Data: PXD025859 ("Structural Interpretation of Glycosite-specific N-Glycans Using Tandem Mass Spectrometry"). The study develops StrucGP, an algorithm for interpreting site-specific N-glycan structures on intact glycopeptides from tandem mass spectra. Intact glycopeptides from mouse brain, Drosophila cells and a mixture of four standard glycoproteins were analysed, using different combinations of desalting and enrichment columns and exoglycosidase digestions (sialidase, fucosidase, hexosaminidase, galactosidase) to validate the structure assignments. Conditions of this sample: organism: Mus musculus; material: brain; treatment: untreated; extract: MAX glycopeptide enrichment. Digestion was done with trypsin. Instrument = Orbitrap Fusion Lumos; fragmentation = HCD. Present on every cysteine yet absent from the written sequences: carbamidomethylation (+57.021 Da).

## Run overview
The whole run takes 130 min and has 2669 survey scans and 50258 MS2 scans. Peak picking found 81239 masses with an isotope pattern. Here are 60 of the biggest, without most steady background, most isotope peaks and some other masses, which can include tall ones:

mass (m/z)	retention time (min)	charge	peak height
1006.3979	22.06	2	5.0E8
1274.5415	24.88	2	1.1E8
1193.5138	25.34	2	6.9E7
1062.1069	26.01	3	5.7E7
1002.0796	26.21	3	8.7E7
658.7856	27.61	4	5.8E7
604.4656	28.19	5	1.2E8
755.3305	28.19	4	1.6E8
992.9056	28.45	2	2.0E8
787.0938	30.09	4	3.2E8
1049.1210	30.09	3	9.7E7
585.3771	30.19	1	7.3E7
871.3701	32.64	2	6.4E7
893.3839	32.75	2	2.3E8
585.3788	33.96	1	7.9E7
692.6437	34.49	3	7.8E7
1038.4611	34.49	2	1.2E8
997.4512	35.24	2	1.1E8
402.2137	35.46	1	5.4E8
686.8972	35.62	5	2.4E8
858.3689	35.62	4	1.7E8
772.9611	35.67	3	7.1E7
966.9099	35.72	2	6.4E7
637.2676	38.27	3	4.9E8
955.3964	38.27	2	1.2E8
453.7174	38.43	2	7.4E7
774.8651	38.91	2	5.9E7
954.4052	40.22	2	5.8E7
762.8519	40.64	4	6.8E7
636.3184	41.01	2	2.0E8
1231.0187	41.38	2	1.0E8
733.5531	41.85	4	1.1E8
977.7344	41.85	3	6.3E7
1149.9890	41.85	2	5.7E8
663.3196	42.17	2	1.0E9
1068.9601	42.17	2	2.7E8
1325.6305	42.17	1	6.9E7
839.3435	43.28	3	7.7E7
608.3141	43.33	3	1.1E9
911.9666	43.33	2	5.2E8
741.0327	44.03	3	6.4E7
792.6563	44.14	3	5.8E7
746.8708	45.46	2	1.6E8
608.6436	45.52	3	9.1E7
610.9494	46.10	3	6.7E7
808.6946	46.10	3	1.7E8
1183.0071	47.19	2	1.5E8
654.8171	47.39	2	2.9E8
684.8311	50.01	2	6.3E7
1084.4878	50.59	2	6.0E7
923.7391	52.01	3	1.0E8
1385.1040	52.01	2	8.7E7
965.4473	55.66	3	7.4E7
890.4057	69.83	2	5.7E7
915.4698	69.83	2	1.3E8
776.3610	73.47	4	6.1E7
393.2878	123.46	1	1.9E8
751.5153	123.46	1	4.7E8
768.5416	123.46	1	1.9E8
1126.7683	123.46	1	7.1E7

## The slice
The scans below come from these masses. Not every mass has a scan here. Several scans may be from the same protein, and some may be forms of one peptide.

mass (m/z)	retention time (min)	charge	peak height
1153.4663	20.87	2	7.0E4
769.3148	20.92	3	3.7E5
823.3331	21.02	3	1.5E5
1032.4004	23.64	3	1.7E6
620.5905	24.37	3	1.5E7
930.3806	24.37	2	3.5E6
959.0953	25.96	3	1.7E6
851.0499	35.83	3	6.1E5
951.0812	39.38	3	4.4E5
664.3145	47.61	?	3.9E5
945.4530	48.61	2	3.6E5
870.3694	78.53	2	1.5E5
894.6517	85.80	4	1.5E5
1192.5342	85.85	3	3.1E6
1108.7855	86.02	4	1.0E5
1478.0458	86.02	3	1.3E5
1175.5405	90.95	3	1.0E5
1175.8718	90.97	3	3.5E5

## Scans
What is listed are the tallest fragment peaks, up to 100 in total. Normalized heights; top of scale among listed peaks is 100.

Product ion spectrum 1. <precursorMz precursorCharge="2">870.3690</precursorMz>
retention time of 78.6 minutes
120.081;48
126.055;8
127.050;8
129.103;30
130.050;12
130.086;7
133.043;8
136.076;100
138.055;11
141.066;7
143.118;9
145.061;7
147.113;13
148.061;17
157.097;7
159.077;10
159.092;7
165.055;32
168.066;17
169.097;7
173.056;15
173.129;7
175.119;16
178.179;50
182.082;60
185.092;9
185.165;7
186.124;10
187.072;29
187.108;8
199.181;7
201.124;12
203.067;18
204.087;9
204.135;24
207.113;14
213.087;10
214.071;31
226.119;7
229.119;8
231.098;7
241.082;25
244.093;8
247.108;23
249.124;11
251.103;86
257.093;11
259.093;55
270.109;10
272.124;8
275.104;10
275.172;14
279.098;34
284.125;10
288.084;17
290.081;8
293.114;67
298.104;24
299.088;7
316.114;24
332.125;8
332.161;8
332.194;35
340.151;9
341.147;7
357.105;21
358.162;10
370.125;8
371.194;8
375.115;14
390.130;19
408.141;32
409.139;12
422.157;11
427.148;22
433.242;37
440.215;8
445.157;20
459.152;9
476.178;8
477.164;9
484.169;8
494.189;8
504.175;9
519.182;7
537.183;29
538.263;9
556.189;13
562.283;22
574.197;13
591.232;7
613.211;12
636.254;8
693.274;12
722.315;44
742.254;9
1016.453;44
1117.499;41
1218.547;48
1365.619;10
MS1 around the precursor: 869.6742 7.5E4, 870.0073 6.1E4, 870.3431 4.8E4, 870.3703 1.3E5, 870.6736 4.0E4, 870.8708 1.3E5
Likeliest peptide: GDDSFTTFFCETGAGK (firm)
Fragment ions: 120.081: F immonium, 129.103: y1-18, 130.086: y1-17, 133.043: C(cam) immonium, 145.061: a2, 147.113: y1, 173.056: b2, 186.124: y2-18, 187.108: y2-17, 204.135: y2, 275.172: y3, 288.084: b3, 332.194: y4, 357.105: b4-18, 375.115: b4, 433.242: y5, 504.175: b5-18, 562.283: y6, 722.315: y7, 1016.453: y9, 1117.499: y10, 1218.547: y11, 1365.619: y12

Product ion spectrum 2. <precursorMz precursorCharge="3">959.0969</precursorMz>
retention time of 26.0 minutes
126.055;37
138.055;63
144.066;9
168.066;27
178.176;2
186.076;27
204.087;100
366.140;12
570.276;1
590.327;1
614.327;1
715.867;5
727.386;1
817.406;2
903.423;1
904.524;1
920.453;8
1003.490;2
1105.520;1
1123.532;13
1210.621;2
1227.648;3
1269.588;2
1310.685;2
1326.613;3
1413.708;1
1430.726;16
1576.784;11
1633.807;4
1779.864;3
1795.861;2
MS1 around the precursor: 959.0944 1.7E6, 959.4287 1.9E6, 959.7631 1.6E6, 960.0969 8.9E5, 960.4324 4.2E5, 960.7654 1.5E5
Likeliest peptide: VN[+1647.6132]SSLHSQISR (good)
Fragment ions: 138.055: HexNAc fragment, 144.066: HexNAc fragment, 168.066: HexNAc-2H2O, 186.076: HexNAc-H2O, 204.087: HexNAc, 366.140: HexHexNAc, 590.327: y5, 614.327: Y0^2+, 715.867: Y1^2+, 727.386: y6, 817.406: Y2^2+, 1227.648: Y0, 1430.726: Y1, 1576.784: Y1+Fuc, 1633.807: Y2, 1779.864: Y2+Fuc, 1795.861: Y3

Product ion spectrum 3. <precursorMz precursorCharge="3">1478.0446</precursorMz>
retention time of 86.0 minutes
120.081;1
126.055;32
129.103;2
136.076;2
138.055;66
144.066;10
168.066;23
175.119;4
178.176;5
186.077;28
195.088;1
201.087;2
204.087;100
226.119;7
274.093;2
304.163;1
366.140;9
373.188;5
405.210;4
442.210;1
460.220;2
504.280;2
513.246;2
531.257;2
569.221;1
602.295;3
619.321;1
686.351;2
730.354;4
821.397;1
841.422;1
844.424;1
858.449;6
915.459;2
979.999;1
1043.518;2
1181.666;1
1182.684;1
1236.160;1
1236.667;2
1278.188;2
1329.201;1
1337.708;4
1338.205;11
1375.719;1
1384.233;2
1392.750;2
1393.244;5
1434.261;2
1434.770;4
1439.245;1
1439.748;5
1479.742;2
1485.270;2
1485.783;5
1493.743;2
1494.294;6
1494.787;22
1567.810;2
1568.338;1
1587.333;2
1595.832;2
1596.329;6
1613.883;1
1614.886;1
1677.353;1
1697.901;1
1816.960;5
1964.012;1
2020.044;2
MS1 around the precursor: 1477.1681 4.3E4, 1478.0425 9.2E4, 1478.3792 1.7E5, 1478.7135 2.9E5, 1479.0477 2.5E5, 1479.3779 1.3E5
Likeliest peptide: EAIPQFSAAQKPLLSLEETLNVTER, glycosylated (about 1648 Da of glycan, composition uncertain) (good)
Fragment ions: 120.081: F immonium, 138.055: HexNAc fragment, 144.066: HexNAc fragment, 168.066: HexNAc-2H2O, 175.119: y1, 186.077: HexNAc-H2O, 201.087: b2, 204.087: HexNAc, 226.119: internal PQ, 304.163: y2, 366.140: HexHexNAc, 373.188: internal PQF, 405.210: y3, 460.220: internal PQFS, 504.280: y4, 531.257: internal PQFSA, 602.295: internal PQFSAA, 686.351: b6, 844.424: b8, 915.459: b9, 1043.518: b10, 1236.160: y22^2+, 1236.667: y22^2+ isotope, 1392.750: Y0^2+, 1393.244: Y0^2+ isotope, 1494.294: Y1^2+, 1595.832: Y2^2+, 1596.329: Y2^2+ isotope, 1613.883: y14, 1614.886: y14 isotope

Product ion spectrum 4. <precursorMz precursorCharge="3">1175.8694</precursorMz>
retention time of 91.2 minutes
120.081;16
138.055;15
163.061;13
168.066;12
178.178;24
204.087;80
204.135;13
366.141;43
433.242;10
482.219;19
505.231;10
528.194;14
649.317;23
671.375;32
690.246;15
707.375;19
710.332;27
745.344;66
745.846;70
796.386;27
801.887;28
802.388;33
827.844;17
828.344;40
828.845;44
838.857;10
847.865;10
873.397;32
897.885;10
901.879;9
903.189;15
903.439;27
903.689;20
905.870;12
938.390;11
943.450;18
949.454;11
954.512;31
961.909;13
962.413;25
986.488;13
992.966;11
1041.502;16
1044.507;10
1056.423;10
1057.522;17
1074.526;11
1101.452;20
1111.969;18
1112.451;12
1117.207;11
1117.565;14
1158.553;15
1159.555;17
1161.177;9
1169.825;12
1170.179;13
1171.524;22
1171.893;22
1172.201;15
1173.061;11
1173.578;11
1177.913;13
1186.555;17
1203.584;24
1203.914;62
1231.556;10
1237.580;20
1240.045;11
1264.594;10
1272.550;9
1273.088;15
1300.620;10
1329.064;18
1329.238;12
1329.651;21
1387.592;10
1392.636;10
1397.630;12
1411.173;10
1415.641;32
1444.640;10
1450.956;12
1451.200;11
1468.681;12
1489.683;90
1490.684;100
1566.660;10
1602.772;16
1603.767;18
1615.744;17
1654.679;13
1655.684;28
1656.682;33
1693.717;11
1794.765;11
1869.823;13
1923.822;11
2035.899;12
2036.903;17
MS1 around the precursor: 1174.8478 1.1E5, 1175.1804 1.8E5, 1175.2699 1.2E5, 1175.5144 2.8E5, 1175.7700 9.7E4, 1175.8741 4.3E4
Likeliest peptide: EEFVSSQMYSTNYDQILPDCYPWPAEVQK with an M+1 precursor (good)
Fragment ions: 120.081: F immonium, 505.231: b4, 671.375: y6, 745.344: y12^2+, 745.846: y12^2+ isotope, 801.887: y13^2+, 802.388: y13^2+ isotope, 938.390: b8, 954.512: y8, 1101.452: b9, 1117.565: y9, 1392.636: y11, 1489.683: y12, 1490.684: y12 isotope, 1566.660: b13, 1602.772: y13, 1603.767: y13 isotope, 2035.899: b17, 2036.903: b17 isotope

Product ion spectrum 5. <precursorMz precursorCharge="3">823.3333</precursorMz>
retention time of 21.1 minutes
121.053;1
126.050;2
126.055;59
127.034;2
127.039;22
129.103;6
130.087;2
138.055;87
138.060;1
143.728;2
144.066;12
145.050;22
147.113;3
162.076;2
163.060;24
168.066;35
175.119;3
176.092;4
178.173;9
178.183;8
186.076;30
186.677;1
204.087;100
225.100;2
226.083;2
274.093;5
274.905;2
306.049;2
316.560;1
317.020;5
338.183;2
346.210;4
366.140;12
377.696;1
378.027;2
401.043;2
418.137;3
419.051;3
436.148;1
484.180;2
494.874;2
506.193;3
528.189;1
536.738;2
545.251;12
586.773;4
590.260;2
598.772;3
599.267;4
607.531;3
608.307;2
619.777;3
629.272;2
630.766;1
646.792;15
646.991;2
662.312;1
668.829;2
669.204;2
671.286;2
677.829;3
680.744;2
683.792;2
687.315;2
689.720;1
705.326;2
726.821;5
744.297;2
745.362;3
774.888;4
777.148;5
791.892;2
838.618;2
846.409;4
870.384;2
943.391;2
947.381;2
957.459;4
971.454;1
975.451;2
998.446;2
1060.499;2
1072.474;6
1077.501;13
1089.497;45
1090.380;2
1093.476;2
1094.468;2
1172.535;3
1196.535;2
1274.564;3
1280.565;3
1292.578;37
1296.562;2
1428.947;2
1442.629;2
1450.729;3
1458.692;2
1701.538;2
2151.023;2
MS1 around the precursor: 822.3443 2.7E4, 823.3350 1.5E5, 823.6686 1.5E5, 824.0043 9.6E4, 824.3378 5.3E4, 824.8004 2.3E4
Likeliest peptide: N[+1378.4757]ETHFDAGAK (good)
Fragment ions: 129.103: y1-18, 130.087: y1-17, 138.055: HexNAc fragment, 144.066: HexNAc fragment, 147.113: y1, 168.066: HexNAc-2H2O, 186.076: HexNAc-H2O, 204.087: HexNAc, 226.083: b2-18, 346.210: y4, 366.140: HexHexNAc, 528.189: Hex2HexNAc, 545.251: Y0^2+, 608.307: y6, 629.272: b5, 646.792: Y1^2+, 744.297: b6, 745.362: y7, 846.409: y8, 943.391: b9, 957.459: y9-18, 975.451: y9, 1089.497: Y0, 1292.578: Y1

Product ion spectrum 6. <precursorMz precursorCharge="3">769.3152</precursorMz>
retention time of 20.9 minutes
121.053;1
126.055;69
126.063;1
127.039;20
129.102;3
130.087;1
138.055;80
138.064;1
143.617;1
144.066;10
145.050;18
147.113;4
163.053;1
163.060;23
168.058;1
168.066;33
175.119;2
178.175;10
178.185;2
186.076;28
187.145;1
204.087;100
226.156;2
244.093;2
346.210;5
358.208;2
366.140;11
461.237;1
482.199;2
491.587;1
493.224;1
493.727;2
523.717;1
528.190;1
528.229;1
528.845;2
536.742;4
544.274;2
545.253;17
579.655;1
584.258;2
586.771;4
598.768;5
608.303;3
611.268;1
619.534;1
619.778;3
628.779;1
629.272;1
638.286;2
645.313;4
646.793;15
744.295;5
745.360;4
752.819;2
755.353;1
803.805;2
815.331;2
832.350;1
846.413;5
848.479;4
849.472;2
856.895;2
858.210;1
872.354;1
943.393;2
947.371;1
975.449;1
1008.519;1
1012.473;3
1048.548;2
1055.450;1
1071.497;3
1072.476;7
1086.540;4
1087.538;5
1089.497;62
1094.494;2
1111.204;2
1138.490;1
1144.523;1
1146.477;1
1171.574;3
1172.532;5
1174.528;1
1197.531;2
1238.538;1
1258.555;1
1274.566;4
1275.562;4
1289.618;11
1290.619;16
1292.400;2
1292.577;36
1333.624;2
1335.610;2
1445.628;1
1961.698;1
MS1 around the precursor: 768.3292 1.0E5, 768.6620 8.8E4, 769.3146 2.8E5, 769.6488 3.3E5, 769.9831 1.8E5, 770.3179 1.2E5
Likeliest peptide: N[+1216.4229]ETHFDAGAK (good)
Fragment ions: 129.102: y1-18, 130.087: y1-17, 138.055: HexNAc fragment, 144.066: HexNAc fragment, 147.113: y1, 168.066: HexNAc-2H2O, 186.076: HexNAc-H2O, 204.087: HexNAc, 244.093: b2, 346.210: y4, 366.140: HexHexNAc, 461.237: y5, 482.199: b4, 528.190: Hex2HexNAc, 545.253: Y0^2+, 608.303: y6, 629.272: b5, 646.793: Y1^2+, 744.295: b6, 745.360: y7, 815.331: b7, 846.413: y8, 872.354: b8, 943.393: b9, 975.449: y9, 1089.497: Y0, 1292.577: Y1

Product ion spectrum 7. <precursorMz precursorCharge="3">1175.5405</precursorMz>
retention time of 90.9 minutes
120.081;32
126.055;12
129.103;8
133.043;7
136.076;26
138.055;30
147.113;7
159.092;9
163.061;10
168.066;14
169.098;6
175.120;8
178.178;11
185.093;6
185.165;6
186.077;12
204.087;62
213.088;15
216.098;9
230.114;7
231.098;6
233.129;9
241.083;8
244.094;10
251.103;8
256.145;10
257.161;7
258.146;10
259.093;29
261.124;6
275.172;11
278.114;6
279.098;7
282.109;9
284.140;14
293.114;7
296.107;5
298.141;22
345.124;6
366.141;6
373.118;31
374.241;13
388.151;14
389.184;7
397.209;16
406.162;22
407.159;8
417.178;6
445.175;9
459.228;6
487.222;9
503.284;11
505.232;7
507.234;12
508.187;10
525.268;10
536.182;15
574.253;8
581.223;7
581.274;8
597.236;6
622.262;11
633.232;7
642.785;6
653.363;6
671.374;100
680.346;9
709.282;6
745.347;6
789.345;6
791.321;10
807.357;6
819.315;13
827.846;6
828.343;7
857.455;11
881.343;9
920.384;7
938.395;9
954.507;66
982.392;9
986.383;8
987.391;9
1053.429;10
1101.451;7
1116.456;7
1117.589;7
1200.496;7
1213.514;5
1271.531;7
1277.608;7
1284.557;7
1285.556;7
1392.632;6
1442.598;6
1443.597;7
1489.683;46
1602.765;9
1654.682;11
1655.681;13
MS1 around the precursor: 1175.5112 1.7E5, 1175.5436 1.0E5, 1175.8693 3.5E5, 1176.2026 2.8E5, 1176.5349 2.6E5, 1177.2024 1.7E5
Likeliest peptide: EEFVSSQMYSTNYDQILPDCYPWPAEVQK (good)
Fragment ions: 120.081: F immonium, 129.103: y1-18, 133.043: C(cam) immonium, 136.076: Y immonium, 147.113: y1, 159.092: W immonium, 169.098: internal PA, 185.093: internal PD-28, 213.088: internal PD, 216.098: internal SQ, 231.098: a2, 233.129: internal YP-28, 241.083: b2-18, 244.094: internal DQ, 251.103: internal YS, 256.145: internal PW-28, 257.161: y2-18, 258.146: y2-17, 259.093: b2, 261.124: internal YP, 275.172: y2, 278.114: internal NY, 279.098: internal YD, 284.140: internal PW, 298.141: internal PAE, 373.118: internal PDC, 374.241: y3, 388.151: b3-18, 397.209: internal PAEV, 406.162: b3, 407.159: internal YDQ, 487.222: b4-18, 503.284: y4, 505.232: b4, 525.268: internal PAEVQ, 536.182: internal PDCY, 574.253: b5-18, 581.274: internal PWPAE, 633.232: internal PDCYP, 653.363: y6-18, 671.374: y6, 680.346: internal PWPAEV, 745.347: y12^2+, 789.345: b7-18, 807.357: b7, 819.315: internal PDCYPW, 857.455: y7, 920.384: b8-18, 938.395: b8, 954.507: y8, 1101.451: b9, 1271.531: b11-18, 1277.608: y10, 1392.632: y11, 1489.683: y12, 1602.765: y13
Probably co-isolated: QTFTGHESDINAICFFPNGNAFATGSDDATCR [z=3] - 175.120: y1, 230.114: b2, 507.234: y4, 622.262: y5, 881.343: y8, 982.392: y9, 1053.429: y10, 1200.496: y11, 1442.598: y14

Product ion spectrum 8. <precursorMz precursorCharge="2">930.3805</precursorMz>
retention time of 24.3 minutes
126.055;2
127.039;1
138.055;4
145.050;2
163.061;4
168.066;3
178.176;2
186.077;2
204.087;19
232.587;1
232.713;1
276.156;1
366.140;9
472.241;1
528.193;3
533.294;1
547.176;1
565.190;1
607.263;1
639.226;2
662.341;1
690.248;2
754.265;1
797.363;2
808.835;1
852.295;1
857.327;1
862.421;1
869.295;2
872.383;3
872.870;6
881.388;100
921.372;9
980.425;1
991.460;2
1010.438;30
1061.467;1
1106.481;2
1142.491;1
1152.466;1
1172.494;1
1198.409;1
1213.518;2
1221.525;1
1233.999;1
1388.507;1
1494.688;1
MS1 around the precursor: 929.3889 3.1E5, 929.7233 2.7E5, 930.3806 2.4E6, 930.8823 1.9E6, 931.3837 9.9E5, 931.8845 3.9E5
Likeliest peptide: DKEVS[+79.9663]DDEAEEKEEK (firm)
Fragment ions: 276.156: y2, 472.241: b4, 533.294: y4, 662.341: y5, 754.265: b6, 857.327: b14^2+, 862.421: y7, 869.295: b7, 872.870: y14^2+, 881.388: p-98^2+, 921.372: p-18^2+, 991.460: y8, 1106.481: y9, 1198.409: b10, 1221.525: y10, 1388.507: y11

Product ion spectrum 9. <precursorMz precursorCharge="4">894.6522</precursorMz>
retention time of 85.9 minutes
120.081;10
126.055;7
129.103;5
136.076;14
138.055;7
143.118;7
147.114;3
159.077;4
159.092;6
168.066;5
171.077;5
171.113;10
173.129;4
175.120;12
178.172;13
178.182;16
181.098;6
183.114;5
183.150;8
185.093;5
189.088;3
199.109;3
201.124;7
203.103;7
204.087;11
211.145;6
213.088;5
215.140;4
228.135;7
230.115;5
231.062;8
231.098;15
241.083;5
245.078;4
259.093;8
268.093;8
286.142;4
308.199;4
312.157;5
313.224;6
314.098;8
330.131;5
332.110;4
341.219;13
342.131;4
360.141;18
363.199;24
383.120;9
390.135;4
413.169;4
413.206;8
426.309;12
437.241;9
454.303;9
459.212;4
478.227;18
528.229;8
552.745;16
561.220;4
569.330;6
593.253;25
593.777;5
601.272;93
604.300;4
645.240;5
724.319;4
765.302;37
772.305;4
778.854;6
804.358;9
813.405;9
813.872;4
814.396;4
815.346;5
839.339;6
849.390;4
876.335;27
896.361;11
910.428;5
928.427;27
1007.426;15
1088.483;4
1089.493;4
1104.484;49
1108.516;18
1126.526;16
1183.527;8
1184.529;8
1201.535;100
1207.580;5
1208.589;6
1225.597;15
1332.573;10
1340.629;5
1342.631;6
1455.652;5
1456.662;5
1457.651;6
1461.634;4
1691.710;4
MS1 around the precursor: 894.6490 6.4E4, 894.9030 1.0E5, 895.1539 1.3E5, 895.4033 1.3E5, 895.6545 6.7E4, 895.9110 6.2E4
Likeliest peptide: LGLGIDEDDPTVDDTSAAVTEEMPPLEGDDDTSR (firm)
Fragment ions: 143.118: a2, 159.077: internal SA, 171.077: internal TS-18, 171.113: b2, 173.129: internal TV-28, 175.120: y1, 181.098: internal PT-18, 183.114: internal TV-18, 183.150: internal PL-28, 185.093: internal DP-28, 189.088: internal TS, 199.109: internal PT, 201.124: internal TV, 203.103: internal TE-28, 211.145: internal PL, 213.088: internal DP, 228.135: internal GLG, 230.115: internal SAA, 231.062: internal DD, 231.098: internal TE, 241.083: internal EE-18, 245.078: internal DE, 259.093: internal EE, 286.142: internal GID, 308.199: internal PPL, 313.224: a4, 314.098: internal DDT-18, 330.131: internal VDD, 332.110: internal DDT, 341.219: b4, 342.131: internal TEE-18, 360.141: internal TEE, 363.199: y3, 390.135: internal EEM, 413.206: internal DPTV, 426.309: a5, 437.241: internal PPLE, 454.303: b5, 459.212: internal VTEE, 478.227: y4, 528.229: internal PTVDD, 552.745: y10^2+, 569.330: b6, 593.253: y5, 601.272: y11^2+, 765.302: y7, 813.405: b8, 876.335: y8-18, 928.427: b9, 1007.426: y9, 1104.484: y10, 1108.516: b11-18, 1126.526: b11, 1183.527: y11-18, 1184.529: y11-18 isotope, 1201.535: y11, 1207.580: b12-18, 1208.589: b12-18 isotope, 1225.597: b12, 1332.573: y12, 1340.629: b13, 1455.652: b14, 1456.662: b14 isotope, 1691.710: y15

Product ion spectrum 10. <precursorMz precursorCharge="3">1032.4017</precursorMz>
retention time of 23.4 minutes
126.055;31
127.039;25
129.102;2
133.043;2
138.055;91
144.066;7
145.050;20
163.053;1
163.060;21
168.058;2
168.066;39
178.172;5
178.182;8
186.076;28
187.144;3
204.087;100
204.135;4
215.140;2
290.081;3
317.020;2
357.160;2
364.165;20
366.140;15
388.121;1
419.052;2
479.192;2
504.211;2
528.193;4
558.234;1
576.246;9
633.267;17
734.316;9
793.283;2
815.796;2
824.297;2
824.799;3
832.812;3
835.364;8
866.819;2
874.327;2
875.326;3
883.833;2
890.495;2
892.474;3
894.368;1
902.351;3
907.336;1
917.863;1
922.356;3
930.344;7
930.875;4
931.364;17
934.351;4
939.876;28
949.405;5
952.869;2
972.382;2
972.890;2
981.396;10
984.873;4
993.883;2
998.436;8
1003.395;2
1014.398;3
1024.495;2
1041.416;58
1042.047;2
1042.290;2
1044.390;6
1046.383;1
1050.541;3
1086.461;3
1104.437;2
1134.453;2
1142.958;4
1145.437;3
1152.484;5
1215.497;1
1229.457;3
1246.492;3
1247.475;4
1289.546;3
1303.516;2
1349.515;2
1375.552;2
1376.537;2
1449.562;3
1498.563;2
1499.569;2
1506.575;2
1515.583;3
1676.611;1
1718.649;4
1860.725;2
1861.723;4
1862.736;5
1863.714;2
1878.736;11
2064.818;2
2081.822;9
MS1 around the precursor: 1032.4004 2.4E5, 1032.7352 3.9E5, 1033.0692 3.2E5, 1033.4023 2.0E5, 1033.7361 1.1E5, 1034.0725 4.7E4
Likeliest peptide: LTCECEHNTTGPDCGK carrying about 1216 Da of N-glycan of unsettled composition (good)
Fragment ions: 129.102: y1-18, 133.043: C(cam) immonium, 138.055: HexNAc fragment, 144.066: HexNAc fragment, 168.066: HexNAc-2H2O, 186.076: HexNAc-H2O, 187.144: a2, 204.087: HexNAc, 204.135: y2, 215.140: b2, 290.081: internal CE, 357.160: b3-18, 364.165: y3, 366.140: HexHexNAc, 479.192: y4, 504.211: b4, 528.193: Hex2HexNAc, 558.234: y5-18, 576.246: y5, 633.267: y6, 734.316: y7, 793.283: b6, 824.297: y14-17^2+, 824.799: y14-17^2+ isotope, 832.812: y14^2+, 835.364: y8, 866.819: b15^2+, 874.327: y15-18^2+, 902.351: a7, 930.344: b7, 939.876: Y0^2+, 949.405: y9, 1041.416: Y1^2+, 1044.390: b8, 1086.461: y10, 1142.958: Y2^2+, 1145.437: b9, 1215.497: y11, 1229.457: b10-17, 1246.492: b10, 1303.516: b11, 1375.552: y12, 1498.563: b13-17, 1499.569: b13-17 isotope, 1515.583: b13, 1878.736: Y0, 2081.822: Y1

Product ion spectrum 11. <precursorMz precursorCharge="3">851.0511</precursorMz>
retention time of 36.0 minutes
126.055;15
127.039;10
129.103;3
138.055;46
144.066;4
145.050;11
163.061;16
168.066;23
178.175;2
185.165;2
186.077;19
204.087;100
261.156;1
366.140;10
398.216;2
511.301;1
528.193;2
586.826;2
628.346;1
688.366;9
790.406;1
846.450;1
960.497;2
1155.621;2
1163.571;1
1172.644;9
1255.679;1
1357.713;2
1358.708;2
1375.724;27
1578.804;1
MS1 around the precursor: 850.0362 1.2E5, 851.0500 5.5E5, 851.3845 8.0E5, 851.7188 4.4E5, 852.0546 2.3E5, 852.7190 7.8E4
Likeliest peptide: LVNSTFLHNK plus an N-glycan near 1378 Da; its composition is open (good)
Fragment ions: 129.103: y1-18, 138.055: HexNAc fragment, 144.066: HexNAc fragment, 168.066: HexNAc-2H2O, 185.165: a2, 186.077: HexNAc-H2O, 204.087: HexNAc, 261.156: y2, 366.140: HexHexNAc, 398.216: y3, 511.301: y4, 528.193: Hex2HexNAc, 586.826: Y0^2+, 688.366: Y1^2+, 846.450: y7, 960.497: y8, 1172.644: Y0, 1375.724: Y1, 1578.804: Y2

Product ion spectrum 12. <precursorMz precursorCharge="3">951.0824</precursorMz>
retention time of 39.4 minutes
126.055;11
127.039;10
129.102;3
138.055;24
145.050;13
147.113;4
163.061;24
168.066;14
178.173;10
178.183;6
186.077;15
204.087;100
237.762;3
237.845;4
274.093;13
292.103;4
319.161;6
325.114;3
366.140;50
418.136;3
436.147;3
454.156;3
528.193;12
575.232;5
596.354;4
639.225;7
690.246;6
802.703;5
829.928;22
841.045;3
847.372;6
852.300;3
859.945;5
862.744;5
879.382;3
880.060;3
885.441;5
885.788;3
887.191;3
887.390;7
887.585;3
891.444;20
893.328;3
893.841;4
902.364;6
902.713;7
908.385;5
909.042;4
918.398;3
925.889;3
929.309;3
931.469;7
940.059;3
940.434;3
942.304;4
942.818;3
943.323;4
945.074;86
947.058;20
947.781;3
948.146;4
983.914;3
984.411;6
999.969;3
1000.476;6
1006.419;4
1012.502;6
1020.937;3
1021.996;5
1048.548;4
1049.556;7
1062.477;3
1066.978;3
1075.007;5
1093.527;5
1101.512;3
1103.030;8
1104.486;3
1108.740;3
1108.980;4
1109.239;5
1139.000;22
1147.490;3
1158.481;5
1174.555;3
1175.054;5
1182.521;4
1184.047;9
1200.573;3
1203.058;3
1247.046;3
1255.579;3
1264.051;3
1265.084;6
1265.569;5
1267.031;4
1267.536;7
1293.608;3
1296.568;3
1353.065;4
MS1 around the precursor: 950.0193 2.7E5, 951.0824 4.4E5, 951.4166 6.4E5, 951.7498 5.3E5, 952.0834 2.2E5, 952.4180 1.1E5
Likeliest peptide: ESDDKPEIEDVGSDEEEEEKKDGDK (tentative)
Fragment ions: 129.102: y1-18, 147.113: y1, 319.161: y3, 575.232: b5, 847.372: y15^2+, 945.074: p-18^3+, 1139.000: y20^2+, 1158.481: b10, 1203.058: y21^2+, 1267.031: b22^2+, 1267.536: b22^2+ isotope, 1296.568: b12-18, 1353.065: b24^2+

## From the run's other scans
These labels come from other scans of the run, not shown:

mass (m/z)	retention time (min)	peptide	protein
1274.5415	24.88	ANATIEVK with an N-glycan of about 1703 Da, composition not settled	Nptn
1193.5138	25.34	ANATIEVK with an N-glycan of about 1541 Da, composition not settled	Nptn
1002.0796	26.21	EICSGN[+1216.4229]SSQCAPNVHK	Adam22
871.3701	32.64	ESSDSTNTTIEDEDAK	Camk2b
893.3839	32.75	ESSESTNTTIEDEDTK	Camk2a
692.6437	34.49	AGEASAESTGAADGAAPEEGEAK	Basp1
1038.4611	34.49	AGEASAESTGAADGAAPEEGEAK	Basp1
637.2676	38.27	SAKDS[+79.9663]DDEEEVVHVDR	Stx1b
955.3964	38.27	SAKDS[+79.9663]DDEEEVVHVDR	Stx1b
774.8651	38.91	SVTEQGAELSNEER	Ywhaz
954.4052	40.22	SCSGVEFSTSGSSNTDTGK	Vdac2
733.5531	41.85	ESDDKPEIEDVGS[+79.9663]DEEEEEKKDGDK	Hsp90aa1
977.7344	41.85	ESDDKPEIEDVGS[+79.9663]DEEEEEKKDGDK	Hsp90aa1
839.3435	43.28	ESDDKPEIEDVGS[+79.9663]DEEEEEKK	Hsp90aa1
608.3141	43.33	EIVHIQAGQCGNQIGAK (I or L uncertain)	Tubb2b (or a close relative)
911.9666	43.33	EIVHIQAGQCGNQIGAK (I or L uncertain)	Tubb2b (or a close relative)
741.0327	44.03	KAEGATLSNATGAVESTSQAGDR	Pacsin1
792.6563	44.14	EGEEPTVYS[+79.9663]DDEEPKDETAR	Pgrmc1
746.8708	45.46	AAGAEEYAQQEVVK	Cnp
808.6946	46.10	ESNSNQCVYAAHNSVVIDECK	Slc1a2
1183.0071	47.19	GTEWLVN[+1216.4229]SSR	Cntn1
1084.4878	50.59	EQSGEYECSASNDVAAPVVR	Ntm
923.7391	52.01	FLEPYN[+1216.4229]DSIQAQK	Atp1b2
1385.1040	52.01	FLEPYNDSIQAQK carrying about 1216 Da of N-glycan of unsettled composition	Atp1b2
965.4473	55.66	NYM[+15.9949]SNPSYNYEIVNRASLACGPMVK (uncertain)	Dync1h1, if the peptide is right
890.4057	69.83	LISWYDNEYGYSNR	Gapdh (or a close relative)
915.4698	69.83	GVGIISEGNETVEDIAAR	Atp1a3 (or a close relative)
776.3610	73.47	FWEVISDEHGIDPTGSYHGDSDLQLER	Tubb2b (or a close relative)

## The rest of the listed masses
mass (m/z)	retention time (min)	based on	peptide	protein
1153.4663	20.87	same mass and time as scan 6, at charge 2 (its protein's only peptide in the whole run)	N[+1216.4229]ETHFDAGAK	Ace (rests on one peptide)
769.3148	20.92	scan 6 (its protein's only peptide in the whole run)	N[+1216.4229]ETHFDAGAK	Ace (rests on one peptide)
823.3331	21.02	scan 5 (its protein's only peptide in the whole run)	N[+1378.4757]ETHFDAGAK	Ace (rests on one peptide)
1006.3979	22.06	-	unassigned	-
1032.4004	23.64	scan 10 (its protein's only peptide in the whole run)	LTCECEHNTTGPDCGK, glycosylated (about 1216 Da of glycan, composition uncertain)	Ntng1 (rests on one peptide)
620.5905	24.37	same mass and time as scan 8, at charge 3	DKEVS[+79.9663]DDEAEEKEEK	Hsp90aa1
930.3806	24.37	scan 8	DKEVS[+79.9663]DDEAEEKEEK	Hsp90aa1
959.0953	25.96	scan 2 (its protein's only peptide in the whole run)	VN[+1647.6132]SSLHSQISR	Lamc1 (rests on one peptide)
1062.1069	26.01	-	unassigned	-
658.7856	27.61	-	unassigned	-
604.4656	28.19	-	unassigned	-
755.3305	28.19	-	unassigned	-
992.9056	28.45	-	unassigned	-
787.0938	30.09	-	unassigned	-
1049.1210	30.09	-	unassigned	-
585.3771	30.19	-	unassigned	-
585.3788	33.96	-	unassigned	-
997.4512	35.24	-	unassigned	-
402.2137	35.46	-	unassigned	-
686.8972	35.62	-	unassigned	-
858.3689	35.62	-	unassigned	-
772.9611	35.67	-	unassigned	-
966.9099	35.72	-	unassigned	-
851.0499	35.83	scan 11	LVNSTFLHNK plus an N-glycan near 1378 Da; its composition is open	Sv2a
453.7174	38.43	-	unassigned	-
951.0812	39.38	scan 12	ESDDKPEIEDVGSDEEEEEKKDGDK (uncertain)	Hsp90aa1, if the peptide is right
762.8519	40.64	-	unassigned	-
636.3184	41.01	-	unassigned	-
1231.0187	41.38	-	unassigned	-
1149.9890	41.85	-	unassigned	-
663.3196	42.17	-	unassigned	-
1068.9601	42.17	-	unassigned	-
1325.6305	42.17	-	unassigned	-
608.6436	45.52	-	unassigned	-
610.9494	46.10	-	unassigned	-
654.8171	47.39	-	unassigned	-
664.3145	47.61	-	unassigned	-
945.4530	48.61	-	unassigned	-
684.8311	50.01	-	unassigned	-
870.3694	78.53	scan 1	GDDSFTTFFCETGAGK	Tuba4a (or a close relative)
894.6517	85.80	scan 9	LGLGIDEDDPTVDDTSAAVTEEMPPLEGDDDTSR	Hsp90aa1
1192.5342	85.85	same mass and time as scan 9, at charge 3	LGLGIDEDDPTVDDTSAAVTEEMPPLEGDDDTSR	Hsp90aa1
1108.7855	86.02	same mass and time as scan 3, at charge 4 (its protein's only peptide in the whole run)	EAIPQFSAAQKPLLSLEETLNVTER plus an N-glycan near 1648 Da; its composition is open	Ttyh1 (rests on one peptide)
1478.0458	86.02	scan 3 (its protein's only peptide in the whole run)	EAIPQFSAAQKPLLSLEETLNVTER with an N-glycan of about 1648 Da, composition not settled	Ttyh1 (rests on one peptide)
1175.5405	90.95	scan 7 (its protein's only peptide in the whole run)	EEFVSSQMYSTNYDQILPDCYPWPAEVQK	Me1 (rests on one peptide)
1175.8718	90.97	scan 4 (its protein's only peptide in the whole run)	EEFVSSQMYSTNYDQILPDCYPWPAEVQK with an M+1 precursor	Me1 (rests on one peptide)
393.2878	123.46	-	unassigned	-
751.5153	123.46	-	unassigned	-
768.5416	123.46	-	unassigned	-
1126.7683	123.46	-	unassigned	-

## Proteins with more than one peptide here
- Scans 8 and 9: 2 peptides of Heat shock protein HSP 90-alpha (Hsp90aa1, P07901). These scans cover residues 227-241 and 695-728 of its 733 residues. Scan 12 may belong here too.